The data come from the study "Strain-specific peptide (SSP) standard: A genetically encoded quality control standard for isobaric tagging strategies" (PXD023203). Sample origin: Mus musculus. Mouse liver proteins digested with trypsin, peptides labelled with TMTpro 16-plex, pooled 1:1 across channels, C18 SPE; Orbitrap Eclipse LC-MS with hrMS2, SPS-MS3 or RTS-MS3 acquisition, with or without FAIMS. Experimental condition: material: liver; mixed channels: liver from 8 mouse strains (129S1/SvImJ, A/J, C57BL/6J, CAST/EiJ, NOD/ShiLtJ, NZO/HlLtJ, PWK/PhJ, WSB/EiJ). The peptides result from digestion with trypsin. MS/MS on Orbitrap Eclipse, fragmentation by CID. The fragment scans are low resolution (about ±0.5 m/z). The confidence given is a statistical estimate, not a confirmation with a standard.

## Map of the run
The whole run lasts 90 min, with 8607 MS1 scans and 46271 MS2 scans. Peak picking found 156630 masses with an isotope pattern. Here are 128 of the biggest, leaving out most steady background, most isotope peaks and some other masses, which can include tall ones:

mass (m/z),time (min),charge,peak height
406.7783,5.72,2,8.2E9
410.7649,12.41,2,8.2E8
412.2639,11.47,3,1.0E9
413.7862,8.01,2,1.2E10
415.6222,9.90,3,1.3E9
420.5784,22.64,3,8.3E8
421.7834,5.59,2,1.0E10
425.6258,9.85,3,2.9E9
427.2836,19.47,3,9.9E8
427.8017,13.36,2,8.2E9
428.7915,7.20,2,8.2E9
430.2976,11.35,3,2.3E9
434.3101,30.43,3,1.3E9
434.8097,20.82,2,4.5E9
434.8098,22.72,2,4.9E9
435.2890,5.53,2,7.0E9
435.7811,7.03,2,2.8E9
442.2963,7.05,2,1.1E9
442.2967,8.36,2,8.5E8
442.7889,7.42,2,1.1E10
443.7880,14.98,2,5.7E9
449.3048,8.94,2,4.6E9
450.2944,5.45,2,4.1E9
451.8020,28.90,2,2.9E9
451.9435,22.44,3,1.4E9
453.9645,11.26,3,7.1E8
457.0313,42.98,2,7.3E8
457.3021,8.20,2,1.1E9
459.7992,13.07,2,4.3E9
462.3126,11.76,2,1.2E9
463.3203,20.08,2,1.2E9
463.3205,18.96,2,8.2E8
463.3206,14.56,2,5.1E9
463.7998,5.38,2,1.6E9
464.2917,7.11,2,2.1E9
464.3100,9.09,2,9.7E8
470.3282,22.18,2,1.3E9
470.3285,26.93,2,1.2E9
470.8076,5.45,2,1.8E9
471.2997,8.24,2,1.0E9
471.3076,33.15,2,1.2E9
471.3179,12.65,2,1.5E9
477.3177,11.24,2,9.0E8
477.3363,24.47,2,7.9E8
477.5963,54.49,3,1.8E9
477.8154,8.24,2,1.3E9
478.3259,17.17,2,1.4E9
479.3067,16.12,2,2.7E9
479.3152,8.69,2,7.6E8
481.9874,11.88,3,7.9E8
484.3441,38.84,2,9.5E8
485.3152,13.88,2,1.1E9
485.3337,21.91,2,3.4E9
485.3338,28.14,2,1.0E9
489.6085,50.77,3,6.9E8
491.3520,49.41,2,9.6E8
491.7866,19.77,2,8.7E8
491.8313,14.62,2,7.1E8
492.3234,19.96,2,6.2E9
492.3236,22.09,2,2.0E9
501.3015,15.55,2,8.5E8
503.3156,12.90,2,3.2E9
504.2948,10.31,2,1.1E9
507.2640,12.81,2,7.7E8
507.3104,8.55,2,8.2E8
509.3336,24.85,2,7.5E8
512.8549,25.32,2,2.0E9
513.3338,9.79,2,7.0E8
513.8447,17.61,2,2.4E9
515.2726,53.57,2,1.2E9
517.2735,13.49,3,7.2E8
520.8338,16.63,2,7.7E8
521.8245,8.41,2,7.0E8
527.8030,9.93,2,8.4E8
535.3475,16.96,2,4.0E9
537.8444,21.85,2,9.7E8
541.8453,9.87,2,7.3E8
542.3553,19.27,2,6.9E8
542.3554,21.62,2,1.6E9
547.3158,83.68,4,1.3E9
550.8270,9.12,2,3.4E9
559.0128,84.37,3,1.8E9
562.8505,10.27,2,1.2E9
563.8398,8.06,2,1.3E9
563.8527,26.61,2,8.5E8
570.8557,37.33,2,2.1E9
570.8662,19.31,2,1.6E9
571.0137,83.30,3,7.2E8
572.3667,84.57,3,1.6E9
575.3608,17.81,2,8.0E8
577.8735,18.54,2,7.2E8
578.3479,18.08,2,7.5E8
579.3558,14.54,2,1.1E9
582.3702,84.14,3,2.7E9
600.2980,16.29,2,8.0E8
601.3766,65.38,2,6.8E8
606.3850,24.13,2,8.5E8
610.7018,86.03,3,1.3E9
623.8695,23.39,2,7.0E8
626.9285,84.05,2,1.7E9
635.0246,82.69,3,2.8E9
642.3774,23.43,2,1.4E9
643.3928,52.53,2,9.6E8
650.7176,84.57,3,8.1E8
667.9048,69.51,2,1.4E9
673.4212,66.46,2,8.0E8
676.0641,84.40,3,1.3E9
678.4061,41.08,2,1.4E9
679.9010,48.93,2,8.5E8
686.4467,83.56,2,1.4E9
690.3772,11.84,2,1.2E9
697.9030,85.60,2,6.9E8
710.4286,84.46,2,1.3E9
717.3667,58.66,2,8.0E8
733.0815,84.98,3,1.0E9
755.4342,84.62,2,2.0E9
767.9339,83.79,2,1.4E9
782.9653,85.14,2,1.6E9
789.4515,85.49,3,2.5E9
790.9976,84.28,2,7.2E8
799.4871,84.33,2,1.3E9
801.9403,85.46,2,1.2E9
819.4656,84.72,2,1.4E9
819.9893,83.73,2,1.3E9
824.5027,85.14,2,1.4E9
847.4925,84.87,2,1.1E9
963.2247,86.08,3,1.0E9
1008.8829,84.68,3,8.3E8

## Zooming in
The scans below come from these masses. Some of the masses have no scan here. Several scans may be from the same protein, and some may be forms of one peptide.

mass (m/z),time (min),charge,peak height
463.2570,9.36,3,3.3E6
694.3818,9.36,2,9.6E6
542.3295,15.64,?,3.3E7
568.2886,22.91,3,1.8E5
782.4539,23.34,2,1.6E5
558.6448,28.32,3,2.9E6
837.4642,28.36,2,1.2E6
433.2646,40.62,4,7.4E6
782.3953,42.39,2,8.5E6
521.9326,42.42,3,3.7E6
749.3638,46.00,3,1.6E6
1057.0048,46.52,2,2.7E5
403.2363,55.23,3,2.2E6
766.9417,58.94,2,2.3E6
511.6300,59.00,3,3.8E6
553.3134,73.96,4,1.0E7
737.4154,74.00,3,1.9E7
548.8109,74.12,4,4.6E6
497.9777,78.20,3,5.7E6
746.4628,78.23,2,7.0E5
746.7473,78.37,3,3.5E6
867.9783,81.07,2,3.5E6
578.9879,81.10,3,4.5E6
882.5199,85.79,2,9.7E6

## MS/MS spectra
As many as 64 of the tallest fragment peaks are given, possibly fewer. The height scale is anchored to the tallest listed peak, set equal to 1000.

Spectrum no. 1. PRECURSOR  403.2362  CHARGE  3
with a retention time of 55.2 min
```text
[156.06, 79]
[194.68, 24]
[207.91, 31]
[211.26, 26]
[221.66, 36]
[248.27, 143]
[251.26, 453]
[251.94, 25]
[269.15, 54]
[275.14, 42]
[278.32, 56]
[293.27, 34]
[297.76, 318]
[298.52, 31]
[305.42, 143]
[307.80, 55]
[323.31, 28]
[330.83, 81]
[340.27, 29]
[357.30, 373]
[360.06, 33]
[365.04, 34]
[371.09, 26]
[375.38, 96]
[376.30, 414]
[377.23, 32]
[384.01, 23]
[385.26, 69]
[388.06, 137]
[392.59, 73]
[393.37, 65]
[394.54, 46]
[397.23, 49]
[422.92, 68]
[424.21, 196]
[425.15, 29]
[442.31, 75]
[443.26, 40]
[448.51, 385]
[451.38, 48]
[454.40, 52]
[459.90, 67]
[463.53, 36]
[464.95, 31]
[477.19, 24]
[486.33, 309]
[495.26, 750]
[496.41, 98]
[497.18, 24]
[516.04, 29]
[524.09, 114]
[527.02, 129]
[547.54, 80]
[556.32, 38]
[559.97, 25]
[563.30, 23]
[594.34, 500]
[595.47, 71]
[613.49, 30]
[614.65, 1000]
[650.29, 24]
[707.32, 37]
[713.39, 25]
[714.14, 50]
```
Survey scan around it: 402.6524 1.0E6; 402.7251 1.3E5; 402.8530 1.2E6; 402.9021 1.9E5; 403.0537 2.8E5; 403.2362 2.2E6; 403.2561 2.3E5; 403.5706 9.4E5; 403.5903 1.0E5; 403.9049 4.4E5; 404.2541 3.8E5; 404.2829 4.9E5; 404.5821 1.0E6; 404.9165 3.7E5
Fragment matches: 156.06 [y_1] | 293.27 [y_2] | 424.21 [y_3] | 495.26 [y_4] | 248.27 [y_4++] | 594.34 [y_5] | 297.76 [y_5++] | 707.32 [y_6] | 251.26 [b_2++] | 357.30 [b_4++] | 527.02 [b_7++] | 275.14 [y_2-H2O] | 376.30 [a_1] | 425.15 [y_3 13C] | 496.41 [y_4 13C] | 595.47 [y_5 13C]
Candidate: [TMTpro]-VPLVAMHH (almost certain)
From: Sarcosine dehydrogenase, mitochondrial (Sardh, Q99LB7)

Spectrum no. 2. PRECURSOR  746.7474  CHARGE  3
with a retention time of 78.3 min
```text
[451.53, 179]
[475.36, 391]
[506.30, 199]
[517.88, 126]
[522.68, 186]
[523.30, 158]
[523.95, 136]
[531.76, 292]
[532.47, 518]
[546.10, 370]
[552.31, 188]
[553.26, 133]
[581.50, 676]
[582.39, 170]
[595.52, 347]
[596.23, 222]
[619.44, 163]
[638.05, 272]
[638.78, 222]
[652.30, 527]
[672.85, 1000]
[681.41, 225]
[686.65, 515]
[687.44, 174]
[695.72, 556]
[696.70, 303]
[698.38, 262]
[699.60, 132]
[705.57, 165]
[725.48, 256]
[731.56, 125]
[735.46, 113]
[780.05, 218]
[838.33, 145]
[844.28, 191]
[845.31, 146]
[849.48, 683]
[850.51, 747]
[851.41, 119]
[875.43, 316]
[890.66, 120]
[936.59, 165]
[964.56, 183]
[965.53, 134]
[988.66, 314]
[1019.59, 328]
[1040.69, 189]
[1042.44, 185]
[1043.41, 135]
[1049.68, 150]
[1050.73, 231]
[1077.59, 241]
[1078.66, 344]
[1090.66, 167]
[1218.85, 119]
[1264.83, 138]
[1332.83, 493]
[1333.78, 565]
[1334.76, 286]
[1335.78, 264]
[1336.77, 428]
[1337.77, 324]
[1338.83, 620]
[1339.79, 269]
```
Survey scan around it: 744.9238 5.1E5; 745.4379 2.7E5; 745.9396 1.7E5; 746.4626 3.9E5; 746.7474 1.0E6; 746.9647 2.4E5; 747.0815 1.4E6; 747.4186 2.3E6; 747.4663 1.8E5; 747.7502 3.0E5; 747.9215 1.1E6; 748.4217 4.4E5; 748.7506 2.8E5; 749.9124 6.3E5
Fragment matches: 451.53 [y_1] | 552.31 [y_2] | 681.41 [y_3] | 849.48 [y_5] | 964.56 [y_6] | 1077.59 [y_7] | 850.51 [y_13++] | 596.23 [b_3] | 838.33 [b_5] | 531.76 [b_7++] | 581.50 [b_8++] | 638.05 [b_9++] | 695.72 [b_10++] | 844.28 [b_13++] | 965.53 [y_6 13C]
Candidate: [TMTpro]-AYGIESHVLS[Formyl]PAETK[TMTpro] (about even); [TMTpro]-AYGIES[Formyl]HVLSPAETK[TMTpro] (less likely)
The site of the modification is ambiguous.
From: Sarcosine dehydrogenase, mitochondrial (Sardh, Q99LB7)

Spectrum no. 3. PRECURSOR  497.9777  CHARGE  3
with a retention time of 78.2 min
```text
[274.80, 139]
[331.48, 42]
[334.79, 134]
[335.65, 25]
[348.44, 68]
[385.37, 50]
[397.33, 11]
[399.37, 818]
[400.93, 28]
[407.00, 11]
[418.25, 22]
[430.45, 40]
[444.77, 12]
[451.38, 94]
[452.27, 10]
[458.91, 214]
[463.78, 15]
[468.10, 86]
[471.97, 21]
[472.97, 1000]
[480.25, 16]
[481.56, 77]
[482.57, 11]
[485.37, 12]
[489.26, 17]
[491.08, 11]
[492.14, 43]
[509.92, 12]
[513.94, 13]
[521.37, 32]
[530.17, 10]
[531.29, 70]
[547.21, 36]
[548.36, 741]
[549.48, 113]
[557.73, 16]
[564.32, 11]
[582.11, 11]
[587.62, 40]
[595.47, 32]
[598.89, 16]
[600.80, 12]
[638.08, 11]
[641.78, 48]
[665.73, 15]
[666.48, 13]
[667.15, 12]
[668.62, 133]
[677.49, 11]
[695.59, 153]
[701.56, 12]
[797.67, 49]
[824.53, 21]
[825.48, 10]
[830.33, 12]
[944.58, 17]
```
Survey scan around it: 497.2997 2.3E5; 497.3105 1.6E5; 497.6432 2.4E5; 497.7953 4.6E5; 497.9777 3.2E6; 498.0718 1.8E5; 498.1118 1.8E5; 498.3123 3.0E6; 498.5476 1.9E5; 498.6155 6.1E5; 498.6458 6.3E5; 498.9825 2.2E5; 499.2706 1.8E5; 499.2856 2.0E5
Fragment matches: 451.38 [y_1] | 548.36 [y_2] | 274.80 [y_2++] | 695.59 [y_3] | 348.44 [y_3++] | 824.53 [y_4] | 481.56 [y_5++] | 418.25 [b_1] | 668.62 [b_3] | 334.79 [b_3++] | 797.67 [b_4] | 399.37 [b_4++] | 472.97 [b_5++] | 521.37 [b_6++] | 492.14 [prec-H2O+++] | 452.27 [y_1 13C] | 549.48 [y_2 13C] | 825.48 [y_4 13C]
Candidate: [TMTpro]-LLHEFPK[TMTpro] (almost certain)
From: Phospholipid-transporting ATPase 11C (Atp11c, Q9QZW0)

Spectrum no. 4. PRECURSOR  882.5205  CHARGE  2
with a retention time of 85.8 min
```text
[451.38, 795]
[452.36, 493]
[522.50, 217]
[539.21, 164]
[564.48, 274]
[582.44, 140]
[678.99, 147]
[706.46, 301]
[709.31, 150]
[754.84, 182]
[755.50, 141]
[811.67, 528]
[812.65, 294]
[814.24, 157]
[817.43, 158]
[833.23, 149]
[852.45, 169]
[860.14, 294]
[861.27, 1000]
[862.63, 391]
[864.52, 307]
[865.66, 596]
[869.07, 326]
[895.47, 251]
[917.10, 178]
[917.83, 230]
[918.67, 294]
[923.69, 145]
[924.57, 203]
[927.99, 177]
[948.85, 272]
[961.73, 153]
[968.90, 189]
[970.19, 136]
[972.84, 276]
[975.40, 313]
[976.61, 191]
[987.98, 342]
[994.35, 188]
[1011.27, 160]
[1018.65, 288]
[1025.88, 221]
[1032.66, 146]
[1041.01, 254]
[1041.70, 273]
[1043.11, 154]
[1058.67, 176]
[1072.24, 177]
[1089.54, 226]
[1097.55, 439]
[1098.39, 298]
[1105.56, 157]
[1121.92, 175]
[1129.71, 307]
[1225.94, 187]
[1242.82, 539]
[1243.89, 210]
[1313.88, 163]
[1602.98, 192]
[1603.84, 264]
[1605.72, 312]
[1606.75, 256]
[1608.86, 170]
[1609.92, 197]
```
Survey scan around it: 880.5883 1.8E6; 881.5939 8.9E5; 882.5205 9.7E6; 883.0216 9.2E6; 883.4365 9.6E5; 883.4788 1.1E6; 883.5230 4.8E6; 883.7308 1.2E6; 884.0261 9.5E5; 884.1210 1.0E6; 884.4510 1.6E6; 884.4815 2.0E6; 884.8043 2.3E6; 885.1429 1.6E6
Fragment matches: 451.38 [y_1] | 522.50 [y_2] | 706.46 [y_4] | 1225.94 [y_8] | 539.21 [b_2] | 709.31 [b_4] | 895.47 [b_5] | 1058.67 [b_6] | 1129.71 [b_7] | 1242.82 [b_8] | 1313.88 [b_9] | 1243.89 [b_8 13C]
Candidate: [TMTpro]-FSGLWYAIAK[TMTpro] (almost certain)
From: Retinol-binding protein 4 (Rbp4, Q00724)

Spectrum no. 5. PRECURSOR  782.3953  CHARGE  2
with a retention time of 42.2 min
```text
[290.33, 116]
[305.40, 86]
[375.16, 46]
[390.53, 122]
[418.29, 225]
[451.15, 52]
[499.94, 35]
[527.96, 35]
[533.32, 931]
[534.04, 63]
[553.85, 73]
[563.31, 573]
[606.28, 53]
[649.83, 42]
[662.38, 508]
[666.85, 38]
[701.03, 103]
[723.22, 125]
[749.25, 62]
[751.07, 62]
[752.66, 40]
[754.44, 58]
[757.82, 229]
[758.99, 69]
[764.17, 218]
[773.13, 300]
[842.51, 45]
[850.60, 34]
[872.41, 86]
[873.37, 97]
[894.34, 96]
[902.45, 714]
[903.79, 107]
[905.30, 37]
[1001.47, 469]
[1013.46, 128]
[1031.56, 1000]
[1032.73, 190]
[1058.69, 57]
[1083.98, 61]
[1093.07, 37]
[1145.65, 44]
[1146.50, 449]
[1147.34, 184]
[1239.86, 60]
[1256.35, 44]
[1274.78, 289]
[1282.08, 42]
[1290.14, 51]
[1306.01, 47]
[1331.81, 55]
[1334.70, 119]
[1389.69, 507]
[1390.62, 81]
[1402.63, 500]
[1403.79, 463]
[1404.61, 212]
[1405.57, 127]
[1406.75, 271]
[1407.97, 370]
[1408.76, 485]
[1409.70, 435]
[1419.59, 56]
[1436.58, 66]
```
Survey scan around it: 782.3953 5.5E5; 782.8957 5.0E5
Fragment matches: 290.33 [y_2] | 563.31 [y_5] | 902.45 [y_8] | 1031.56 [y_9] | 1146.50 [y_10] | 418.29 [b_1] | 533.32 [b_2] | 662.38 [b_3] | 872.41 [b_5] | 1001.47 [b_6] | 1058.69 [b_7] | 1145.65 [b_8] | 1274.78 [b_9] | 1389.69 [b_10] | 1013.46 [y_9-H2O] | 773.13 [prec-H2O++] | 1032.73 [y_9 13C] | 1147.34 [y_10 13C] | 1390.62 [b_10 13C]
Candidate: [TMTpro]-IDEPLEGSEDR (almost certain)
From: Heterogeneous nuclear ribonucleoprotein K (Hnrnpk, P61979)

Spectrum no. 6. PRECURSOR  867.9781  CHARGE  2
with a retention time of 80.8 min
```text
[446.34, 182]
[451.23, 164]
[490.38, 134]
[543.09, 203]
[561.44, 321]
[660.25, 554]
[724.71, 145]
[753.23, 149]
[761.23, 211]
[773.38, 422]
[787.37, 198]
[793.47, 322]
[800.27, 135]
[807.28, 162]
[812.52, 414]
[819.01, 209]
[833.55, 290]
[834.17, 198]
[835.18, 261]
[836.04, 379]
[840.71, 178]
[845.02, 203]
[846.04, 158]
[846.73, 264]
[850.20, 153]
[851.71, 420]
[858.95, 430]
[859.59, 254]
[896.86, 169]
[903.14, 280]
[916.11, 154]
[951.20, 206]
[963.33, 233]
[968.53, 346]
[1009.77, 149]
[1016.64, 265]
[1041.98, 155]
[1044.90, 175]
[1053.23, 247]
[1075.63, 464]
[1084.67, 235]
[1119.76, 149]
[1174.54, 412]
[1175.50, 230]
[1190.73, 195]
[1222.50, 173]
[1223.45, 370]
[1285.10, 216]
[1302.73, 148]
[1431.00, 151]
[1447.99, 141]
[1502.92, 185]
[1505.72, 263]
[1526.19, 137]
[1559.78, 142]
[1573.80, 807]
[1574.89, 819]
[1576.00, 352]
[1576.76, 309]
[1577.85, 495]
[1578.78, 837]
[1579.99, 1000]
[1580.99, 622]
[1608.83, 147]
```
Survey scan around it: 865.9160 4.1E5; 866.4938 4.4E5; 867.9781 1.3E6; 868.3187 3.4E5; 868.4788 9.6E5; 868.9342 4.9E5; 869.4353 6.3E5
Fragment matches: 446.34 [y_4] | 833.55 [y_8] | 1075.63 [y_10] | 1174.54 [y_11] | 1302.73 [y_12] | 561.44 [b_3] | 660.25 [b_4] | 773.38 [b_5] | 1016.64 [b_7] | 1119.76 [b_8] | 1190.73 [b_9] | 1447.99 [b_12] | 858.95 [prec-H2O++] | 1175.50 [y_11 13C]
Candidate: [TMTpro]-GAQVIENCAVTGIR (almost certain)
From: Sarcosine dehydrogenase, mitochondrial (Sardh, Q99LB7)

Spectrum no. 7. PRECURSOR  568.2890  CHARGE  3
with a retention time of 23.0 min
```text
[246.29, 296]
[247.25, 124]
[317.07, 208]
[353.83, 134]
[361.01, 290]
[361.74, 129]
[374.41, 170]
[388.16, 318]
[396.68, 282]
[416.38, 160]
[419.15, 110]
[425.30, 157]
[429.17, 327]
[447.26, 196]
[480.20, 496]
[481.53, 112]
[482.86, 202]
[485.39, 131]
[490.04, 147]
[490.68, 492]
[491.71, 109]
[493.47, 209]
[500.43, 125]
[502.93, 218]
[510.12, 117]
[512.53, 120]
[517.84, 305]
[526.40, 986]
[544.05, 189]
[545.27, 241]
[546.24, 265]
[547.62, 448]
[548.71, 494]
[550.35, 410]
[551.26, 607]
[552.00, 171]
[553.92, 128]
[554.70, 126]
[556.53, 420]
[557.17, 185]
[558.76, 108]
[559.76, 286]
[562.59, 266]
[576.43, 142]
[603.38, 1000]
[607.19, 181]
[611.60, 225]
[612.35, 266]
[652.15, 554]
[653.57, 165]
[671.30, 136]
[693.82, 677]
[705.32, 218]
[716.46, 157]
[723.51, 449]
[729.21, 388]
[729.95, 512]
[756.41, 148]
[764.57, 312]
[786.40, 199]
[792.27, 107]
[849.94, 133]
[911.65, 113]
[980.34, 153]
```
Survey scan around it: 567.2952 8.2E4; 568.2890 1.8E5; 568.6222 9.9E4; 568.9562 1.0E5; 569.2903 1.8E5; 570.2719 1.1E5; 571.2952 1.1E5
Fragment matches: 246.29 [y_2] | 317.07 [y_3] | 480.20 [y_4] | 551.26 [y_5] | 652.15 [y_6] | 723.51 [y_7] | 548.71 [y_11++] | 550.35 [b_3] | 607.19 [b_4] | 792.27 [b_6] | 425.30 [b_7++] | 980.34 [b_8] | 490.68 [b_8++] | 526.40 [b_9++] | 612.35 [b_11++] | 693.82 [b_12++] | 729.21 [b_13++] | 416.38 [b_7-H2O++] | 603.38 [b_11-H2O++] | 562.59 [prec-H2O+++]
Candidate: [TMTpro]-SSAGNAGMATAYAAR (almost certain)
From: L-serine dehydratase/L-threonine deaminase (Sds, Q8VBT2)

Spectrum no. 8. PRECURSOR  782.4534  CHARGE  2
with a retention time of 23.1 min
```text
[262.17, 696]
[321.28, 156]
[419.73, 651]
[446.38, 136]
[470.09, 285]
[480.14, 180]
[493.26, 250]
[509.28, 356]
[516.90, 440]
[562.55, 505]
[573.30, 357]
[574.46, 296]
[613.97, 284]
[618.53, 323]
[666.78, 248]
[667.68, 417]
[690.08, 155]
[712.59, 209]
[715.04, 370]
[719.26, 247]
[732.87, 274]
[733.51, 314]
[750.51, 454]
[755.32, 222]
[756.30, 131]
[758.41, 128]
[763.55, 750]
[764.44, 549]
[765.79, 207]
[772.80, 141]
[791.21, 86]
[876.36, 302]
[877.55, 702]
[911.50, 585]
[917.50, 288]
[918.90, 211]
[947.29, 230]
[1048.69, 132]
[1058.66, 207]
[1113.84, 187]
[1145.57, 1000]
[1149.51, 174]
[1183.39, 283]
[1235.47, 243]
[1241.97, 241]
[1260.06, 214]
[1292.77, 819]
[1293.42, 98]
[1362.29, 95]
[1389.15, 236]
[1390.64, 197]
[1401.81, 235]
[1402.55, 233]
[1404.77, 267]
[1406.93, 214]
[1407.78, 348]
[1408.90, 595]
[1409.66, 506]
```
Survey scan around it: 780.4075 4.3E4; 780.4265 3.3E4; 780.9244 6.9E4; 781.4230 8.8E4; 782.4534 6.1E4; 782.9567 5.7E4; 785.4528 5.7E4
Fragment matches: 877.55 [y_5] | 1048.69 [y_7] | 1145.57 [y_8] | 573.30 [b_3] | 917.50 [b_6] | 758.41 [y_4-H2O]
Candidate: [TMTpro]-NPGNTEPVK[TMTpro] (more likely than not)
From: Pre-rRNA-processing protein TSR1 homolog (Tsr1, Q5SWD9), if the peptide is right

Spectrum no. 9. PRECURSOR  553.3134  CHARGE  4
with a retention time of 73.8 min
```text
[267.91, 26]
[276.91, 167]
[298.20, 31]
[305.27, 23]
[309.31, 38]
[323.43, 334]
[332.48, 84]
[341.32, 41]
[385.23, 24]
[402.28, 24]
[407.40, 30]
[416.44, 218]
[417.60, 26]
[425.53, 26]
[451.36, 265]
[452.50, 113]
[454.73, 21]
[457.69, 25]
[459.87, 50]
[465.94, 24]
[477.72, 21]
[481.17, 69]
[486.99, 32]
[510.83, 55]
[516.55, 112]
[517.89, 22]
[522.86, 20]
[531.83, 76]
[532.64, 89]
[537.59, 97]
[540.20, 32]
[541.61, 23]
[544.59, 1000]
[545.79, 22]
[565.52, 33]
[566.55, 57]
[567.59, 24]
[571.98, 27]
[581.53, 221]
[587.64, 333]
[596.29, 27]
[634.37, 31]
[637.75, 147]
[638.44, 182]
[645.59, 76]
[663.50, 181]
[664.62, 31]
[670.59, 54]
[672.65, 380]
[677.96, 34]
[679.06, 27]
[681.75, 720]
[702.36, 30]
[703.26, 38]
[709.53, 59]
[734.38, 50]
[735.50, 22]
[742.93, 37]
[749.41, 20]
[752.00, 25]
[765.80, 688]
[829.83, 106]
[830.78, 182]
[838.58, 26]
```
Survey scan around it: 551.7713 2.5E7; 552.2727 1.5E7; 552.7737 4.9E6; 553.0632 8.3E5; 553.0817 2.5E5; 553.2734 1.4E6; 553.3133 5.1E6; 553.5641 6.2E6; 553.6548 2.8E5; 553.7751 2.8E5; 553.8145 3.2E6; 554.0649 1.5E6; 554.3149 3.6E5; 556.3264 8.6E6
Fragment matches: 451.36 [y_1] | 276.91 [y_2++] | 596.29 [b_3] | 709.53 [b_4] | 838.58 [b_5] | 581.53 [b_8++] | 637.75 [b_9++] | 681.75 [b_10++] | 765.80 [b_12++] | 829.83 [b_13++] | 663.50 [y_3-H2O] | 516.55 [y_7-H2O++] | 672.65 [b_10-H2O++] | 664.62 [y_3-H2O 13C]
Candidate: [TMTpro]-AYGIESHVLSPAETK[TMTpro] (almost certain)
From: Sarcosine dehydrogenase, mitochondrial (Sardh, Q99LB7)

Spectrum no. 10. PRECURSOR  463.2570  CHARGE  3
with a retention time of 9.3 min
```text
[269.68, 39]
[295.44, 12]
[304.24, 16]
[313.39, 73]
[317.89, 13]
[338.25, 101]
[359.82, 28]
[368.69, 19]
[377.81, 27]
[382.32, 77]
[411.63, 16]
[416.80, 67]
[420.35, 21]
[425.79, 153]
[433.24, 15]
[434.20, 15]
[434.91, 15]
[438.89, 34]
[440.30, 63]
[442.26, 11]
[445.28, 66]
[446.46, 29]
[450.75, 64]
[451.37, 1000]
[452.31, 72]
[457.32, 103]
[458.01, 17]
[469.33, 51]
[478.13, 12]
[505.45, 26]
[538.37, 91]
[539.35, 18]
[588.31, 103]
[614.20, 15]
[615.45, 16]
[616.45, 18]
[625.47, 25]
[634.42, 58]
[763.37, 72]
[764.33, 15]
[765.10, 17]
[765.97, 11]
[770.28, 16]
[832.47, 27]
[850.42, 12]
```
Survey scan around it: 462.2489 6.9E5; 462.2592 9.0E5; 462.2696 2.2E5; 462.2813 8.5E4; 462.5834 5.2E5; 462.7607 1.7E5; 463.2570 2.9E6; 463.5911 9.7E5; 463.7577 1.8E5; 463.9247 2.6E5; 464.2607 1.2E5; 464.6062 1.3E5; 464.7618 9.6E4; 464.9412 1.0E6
Fragment matches: 451.37 [y_1] | 538.37 [y_2] | 625.47 [y_3] | 313.39 [y_3++] | 377.81 [y_4++] | 505.45 [b_2] | 634.42 [b_3] | 763.37 [b_4] | 382.32 [b_4++] | 850.42 [b_5] | 425.79 [b_5++] | 832.47 [b_5-H2O] | 416.80 [b_5-H2O++] | 457.32 [prec-H2O+++] | 452.31 [y_1 13C] | 539.35 [y_2 13C] | 764.33 [b_4 13C]
Candidate: [TMTpro]-EAEESSK[TMTpro] (almost certain)
From: Signal recognition particle receptor subunit alpha (Srpra, Q9DBG7)

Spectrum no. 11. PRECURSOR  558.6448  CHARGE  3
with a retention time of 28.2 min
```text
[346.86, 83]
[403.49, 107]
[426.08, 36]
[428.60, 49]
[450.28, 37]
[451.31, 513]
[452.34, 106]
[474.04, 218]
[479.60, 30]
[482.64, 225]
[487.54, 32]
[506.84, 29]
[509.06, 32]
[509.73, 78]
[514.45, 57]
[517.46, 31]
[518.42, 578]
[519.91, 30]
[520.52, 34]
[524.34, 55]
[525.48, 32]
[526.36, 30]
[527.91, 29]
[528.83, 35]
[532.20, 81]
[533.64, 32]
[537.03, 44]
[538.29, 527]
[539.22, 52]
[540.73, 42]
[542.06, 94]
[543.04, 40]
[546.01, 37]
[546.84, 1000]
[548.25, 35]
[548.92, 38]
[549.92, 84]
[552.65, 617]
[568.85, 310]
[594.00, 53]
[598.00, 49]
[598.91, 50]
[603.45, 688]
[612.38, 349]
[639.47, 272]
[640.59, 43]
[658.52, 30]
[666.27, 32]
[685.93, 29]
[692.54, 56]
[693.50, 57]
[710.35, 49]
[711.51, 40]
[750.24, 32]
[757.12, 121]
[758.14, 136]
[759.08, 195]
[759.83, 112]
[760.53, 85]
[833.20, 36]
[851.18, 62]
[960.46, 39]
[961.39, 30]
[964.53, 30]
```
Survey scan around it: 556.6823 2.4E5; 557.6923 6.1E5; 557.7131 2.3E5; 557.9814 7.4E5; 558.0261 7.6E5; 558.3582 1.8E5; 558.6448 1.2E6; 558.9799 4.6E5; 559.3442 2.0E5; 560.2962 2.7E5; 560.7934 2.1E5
Fragment matches: 451.31 [y_1] | 538.29 [y_2] | 639.47 [y_3] | 710.35 [y_4] | 548.92 [y_8++] | 750.24 [b_5] | 518.42 [b_8++] | 568.85 [b_9++] | 612.38 [b_10++] | 403.49 [y_5-H2O++] | 603.45 [b_10-H2O++] | 482.64 [b_7++ or y_7-H2O++] | 552.65 [prec-H2O+++] | 452.34 [y_1 13C] | 539.22 [y_2 13C] | 640.59 [y_3 13C]
Candidate: [TMTpro]-EGSDGTLATSK[TMTpro] (almost certain)
From: Signal recognition particle receptor subunit alpha (Srpra, Q9DBG7)

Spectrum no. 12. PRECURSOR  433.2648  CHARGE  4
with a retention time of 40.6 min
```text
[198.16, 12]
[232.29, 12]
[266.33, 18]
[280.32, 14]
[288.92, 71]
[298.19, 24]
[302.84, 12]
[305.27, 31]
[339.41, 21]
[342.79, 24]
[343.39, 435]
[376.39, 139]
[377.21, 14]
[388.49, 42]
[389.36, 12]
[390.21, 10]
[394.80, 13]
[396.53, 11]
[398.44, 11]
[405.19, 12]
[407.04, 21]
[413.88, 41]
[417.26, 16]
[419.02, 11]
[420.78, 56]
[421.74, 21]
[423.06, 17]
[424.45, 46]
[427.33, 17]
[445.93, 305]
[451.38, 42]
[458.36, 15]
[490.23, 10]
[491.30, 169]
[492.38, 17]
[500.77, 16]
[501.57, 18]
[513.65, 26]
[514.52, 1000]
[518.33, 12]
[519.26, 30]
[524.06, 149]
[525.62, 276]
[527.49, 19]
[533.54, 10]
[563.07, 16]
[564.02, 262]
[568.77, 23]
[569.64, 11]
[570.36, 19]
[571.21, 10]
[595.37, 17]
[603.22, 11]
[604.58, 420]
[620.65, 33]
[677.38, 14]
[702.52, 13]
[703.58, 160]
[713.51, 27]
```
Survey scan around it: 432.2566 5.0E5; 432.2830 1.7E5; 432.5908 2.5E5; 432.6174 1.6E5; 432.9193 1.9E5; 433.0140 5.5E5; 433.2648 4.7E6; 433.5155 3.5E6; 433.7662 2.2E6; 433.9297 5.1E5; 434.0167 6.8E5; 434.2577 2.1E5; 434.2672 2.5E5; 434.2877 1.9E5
Fragment matches: 451.38 [y_1] | 339.41 [y_3++] | 445.93 [y_5++] | 514.52 [y_6++] | 343.39 [y_6+++] | 564.02 [y_7++] | 376.39 [y_7+++] | 620.65 [y_8++] | 491.30 [b_1] | 604.58 [b_2] | 703.58 [b_3] | 420.78 [b_4++] | 492.38 [b_1 13C]
Candidate: [TMTpro]-WIVHGRPEK[TMTpro] (almost certain)
From: Sarcosine dehydrogenase, mitochondrial (Sardh, Q99LB7)

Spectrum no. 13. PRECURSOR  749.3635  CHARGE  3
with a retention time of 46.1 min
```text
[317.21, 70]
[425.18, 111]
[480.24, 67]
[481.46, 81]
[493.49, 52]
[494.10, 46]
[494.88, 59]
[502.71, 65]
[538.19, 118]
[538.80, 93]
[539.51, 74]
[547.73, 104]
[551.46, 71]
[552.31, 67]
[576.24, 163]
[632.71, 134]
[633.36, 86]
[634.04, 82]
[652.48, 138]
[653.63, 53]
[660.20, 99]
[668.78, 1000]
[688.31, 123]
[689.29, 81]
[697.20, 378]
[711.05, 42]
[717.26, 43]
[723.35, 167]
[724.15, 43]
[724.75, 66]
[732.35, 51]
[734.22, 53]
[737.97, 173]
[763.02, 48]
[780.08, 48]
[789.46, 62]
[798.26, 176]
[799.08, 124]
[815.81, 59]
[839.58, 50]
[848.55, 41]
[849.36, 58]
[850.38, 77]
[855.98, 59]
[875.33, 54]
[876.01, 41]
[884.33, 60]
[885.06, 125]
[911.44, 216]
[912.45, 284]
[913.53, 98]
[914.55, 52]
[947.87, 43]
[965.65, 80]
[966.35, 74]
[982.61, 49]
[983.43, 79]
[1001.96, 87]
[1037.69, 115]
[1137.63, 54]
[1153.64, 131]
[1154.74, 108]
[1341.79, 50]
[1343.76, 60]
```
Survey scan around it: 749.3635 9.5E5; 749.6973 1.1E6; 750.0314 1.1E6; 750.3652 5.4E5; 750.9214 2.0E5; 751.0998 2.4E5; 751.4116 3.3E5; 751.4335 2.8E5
Against scan 7, the neutral mass is about 543.22 Da heavier. The peaks in common include scan 7's y_3, y_4, y_5, y_6 and y_7. Shifted by that mass, divided by the ion's charge: scan 7's b_7++ to 697.20 (b_11++ here), b_9++ to 798.26 (b_13++ here), b_12++ to 965.65 (b_16++ here).
Fragment matches: 317.21 [y_3] | 480.24 [y_4] | 551.46 [y_5] | 652.48 [y_6] | 723.35 [y_7] | 911.44 [y_9] | 982.61 [y_10] | 1153.64 [y_12] | 780.08 [y_16++] | 688.31 [b_3] | 425.18 [b_4++] | 547.73 [b_7++] | 576.24 [b_8++] | 632.71 [b_9++] | 668.78 [b_10++] | 697.20 [b_11++] | 798.26 [b_13++] | 965.65 [b_16++] | 653.63 [y_6 13C] | 724.15 [y_7 13C] | 1154.74 [y_12 13C]
Candidate: [TMTpro]-HFVC[Carbamidomethyl]SSAGNAGMATAYAAR (almost certain)
From: L-serine dehydratase/L-threonine deaminase (Sds, Q8VBT2)

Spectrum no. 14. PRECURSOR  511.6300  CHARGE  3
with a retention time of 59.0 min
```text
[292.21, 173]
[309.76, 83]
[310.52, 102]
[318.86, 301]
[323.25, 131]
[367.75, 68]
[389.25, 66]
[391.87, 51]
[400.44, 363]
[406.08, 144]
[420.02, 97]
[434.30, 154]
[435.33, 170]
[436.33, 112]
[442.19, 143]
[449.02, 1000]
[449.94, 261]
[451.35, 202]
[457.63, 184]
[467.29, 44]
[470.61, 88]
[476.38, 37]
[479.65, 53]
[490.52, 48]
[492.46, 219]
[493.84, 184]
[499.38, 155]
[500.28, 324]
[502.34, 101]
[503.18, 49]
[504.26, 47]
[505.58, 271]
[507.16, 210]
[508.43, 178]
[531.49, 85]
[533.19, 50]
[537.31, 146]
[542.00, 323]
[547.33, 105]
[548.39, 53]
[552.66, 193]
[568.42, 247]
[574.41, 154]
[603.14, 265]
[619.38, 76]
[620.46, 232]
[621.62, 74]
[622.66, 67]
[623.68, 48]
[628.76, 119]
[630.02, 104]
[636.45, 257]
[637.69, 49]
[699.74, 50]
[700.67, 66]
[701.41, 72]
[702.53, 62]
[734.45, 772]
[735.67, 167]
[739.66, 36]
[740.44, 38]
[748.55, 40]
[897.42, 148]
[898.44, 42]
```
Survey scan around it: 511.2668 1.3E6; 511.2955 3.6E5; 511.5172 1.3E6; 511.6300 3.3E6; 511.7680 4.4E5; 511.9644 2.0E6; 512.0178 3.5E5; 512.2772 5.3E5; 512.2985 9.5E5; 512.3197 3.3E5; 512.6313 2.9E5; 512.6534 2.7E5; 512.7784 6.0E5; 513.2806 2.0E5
Fragment matches: 451.35 [y_1] | 508.43 [y_2] | 636.45 [y_3] | 318.86 [y_3++] | 400.44 [y_4++] | 457.63 [y_5++] | 620.46 [b_3] | 734.45 [b_4] | 367.75 [b_4++] | 897.42 [b_5] | 542.00 [b_7++] | 434.30 [y_1-NH3] | 619.38 [y_3-NH3] | 449.02 [b_5++ or y_5-NH3++] | 621.62 [b_3 13C] | 898.44 [b_5 13C]
Candidate: [TMTpro]-MALNYQGK[TMTpro] (almost certain)
From: Phospholipid-transporting ATPase 11C (Atp11c, Q9QZW0)

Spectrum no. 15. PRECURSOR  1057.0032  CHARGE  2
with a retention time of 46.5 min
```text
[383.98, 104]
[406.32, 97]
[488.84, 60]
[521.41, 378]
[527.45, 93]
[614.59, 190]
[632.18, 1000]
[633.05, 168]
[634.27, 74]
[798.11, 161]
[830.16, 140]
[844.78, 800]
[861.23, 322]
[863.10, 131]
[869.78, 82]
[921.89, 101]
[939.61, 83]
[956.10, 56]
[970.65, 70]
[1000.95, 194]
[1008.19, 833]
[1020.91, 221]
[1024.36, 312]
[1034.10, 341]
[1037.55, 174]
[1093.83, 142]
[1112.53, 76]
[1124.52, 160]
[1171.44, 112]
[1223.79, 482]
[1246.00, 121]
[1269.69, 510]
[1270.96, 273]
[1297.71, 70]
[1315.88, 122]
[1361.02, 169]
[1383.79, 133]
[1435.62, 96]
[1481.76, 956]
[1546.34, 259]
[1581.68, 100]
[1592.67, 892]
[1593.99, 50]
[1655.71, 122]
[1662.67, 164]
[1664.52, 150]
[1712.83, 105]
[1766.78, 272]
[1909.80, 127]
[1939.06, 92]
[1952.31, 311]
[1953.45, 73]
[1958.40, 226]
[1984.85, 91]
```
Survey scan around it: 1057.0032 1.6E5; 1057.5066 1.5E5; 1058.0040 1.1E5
Fragment matches: 632.18 [y_6] | 844.78 [y_8] | 1315.88 [y_13] | 1592.67 [y_15] | 406.32 [b_1] | 521.41 [b_2] | 869.78 [b_5] | 1269.69 [b_9] | 1481.76 [b_11] | 1655.71 [b_13] | 1712.83 [b_14] | 1939.06 [b_16] | 527.45 [y_5-H2O] | 1297.71 [y_13-H2O] | 939.61 [b_6-NH3] | 1037.55 [b_7-H2O] | 633.05 [y_6 13C]
Candidate: [TMTpro]-TDYNASVS[Formyl]VPDSSGPER (more likely than not); [TMTpro]-TDYNAS[Formyl]VSVPDSSGPER (less likely)
The site of the modification is ambiguous.
From: Heterogeneous nuclear ribonucleoprotein K (Hnrnpk, P61979), if the peptide is right

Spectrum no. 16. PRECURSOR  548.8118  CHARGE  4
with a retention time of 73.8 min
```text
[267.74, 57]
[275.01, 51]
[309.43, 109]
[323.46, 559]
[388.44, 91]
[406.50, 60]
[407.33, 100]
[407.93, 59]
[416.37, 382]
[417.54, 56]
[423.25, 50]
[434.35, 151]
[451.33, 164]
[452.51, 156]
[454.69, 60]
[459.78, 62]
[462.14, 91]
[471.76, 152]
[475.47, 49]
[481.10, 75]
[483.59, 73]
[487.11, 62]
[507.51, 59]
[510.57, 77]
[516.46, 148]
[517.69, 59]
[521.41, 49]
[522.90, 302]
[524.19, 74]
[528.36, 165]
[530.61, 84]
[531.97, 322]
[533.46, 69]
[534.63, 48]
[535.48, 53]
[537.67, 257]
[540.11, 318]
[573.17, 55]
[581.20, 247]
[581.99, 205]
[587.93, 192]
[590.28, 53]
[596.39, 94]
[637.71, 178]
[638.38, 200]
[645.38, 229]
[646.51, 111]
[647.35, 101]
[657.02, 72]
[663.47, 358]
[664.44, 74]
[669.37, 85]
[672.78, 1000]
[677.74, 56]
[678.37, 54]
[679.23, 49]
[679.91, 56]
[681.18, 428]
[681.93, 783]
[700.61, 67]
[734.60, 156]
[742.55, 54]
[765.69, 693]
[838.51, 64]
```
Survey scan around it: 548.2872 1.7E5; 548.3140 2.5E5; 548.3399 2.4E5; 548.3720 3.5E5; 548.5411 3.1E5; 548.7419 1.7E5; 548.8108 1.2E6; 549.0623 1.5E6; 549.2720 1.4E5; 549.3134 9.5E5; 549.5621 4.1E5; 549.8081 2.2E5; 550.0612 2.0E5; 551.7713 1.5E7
Against scan 9, this peptide measures about 18.01 Da lighter. The peaks in common include scan 9's b_3, b_5, b_12++ and y_1.
Fragment matches: 451.33 [y_1] | 663.47 [y_3] | 734.60 [y_4] | 416.37 [y_5++] | 742.55 [y_11++] | 596.39 [b_3] | 838.51 [b_5] | 531.97 [b_7++] | 681.18 [b_10++] | 765.69 [b_12++] | 434.35 [y_1-NH3] | 645.38 [y_3-H2O] | 521.41 [b_2-H2O] | 522.90 [b_7-H2O++] | 516.46 [y_7++ or y_2-H2O] | 646.51 [y_3-H2O 13C] | 664.44 [y_3 13C]
Candidate: [TMTpro]-AYGIESHVLSPAET[Dehydrated]K[TMTpro] (more likely than not); [TMTpro]-AYGIESHVLSPAE[Dehydrated]TK[TMTpro] (less likely)
The site of the modification is ambiguous.
From: Sarcosine dehydrogenase, mitochondrial (Sardh, Q99LB7)

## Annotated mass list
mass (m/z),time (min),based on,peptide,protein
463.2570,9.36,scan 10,[TMTpro]-EAEESSK[TMTpro],Srpra
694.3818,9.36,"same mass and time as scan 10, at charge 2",[TMTpro]-EAEESSK[TMTpro],Srpra
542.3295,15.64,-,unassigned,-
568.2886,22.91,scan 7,[TMTpro]-SSAGNAGMATAYAAR,Sds
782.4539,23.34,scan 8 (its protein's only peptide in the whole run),[TMTpro]-NPGNTEPVK[TMTpro] (uncertain),"Tsr1, if the peptide is right (rests on one peptide)"
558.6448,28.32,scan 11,[TMTpro]-EGSDGTLATSK[TMTpro],Srpra
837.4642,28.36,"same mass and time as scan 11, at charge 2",[TMTpro]-EGSDGTLATSK[TMTpro],Srpra
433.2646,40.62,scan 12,[TMTpro]-WIVHGRPEK[TMTpro],Sardh
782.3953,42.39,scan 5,[TMTpro]-IDEPLEGSEDR,Hnrnpk
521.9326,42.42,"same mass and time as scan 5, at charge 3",[TMTpro]-IDEPLEGSEDR,Hnrnpk
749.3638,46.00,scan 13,[TMTpro]-HFVC[Carbamidomethyl]SSAGNAGMATAYAAR,Sds
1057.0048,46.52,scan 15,[TMTpro]-TDYNASVS[Formyl]VPDSSGPER (uncertain),"Hnrnpk, if the peptide is right"
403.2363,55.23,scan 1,[TMTpro]-VPLVAMHH,Sardh
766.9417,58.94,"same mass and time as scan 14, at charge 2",[TMTpro]-MALNYQGK[TMTpro],Atp11c
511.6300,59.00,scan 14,[TMTpro]-MALNYQGK[TMTpro],Atp11c
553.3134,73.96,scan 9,[TMTpro]-AYGIESHVLSPAETK[TMTpro],Sardh
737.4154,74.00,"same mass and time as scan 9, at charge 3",[TMTpro]-AYGIESHVLSPAETK[TMTpro],Sardh
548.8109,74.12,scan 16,[TMTpro]-AYGIESHVLSPAET[Dehydrated]K[TMTpro] (site uncertain),Sardh
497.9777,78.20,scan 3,[TMTpro]-LLHEFPK[TMTpro],Atp11c
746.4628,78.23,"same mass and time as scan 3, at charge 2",[TMTpro]-LLHEFPK[TMTpro],Atp11c
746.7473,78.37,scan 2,[TMTpro]-AYGIESHVLS[Formyl]PAETK[TMTpro] (site uncertain),Sardh
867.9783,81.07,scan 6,[TMTpro]-GAQVIENCAVTGIR,Sardh
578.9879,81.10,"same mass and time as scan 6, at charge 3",[TMTpro]-GAQVIENCAVTGIR,Sardh
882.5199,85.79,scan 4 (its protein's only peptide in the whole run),[TMTpro]-FSGLWYAIAK[TMTpro],Rbp4 (rests on one peptide)

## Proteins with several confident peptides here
- Scans 1, 2, 6, 9, 12 and 16: 4 peptides of Sarcosine dehydrogenase, mitochondrial (Sardh, Q99LB7). These scans cover residues 175-189, 229-242, 287-294 and 428-436 of its 919 residues.
- Scans 3 and 14: 2 peptides of Phospholipid-transporting ATPase 11C (Atp11c, Q9QZW0). These scans cover residues 270-277 and 726-732 of its 1129 residues.
- Scans 7 and 13: 2 peptides of L-serine dehydratase/L-threonine deaminase (Sds, Q8VBT2). These scans cover residues 59-77 of its 327 residues.
- Scans 10 and 11: 2 peptides of Signal recognition particle receptor subunit alpha (Srpra, Q9DBG7). These scans cover residues 123-129 and 175-185 of its 636 residues.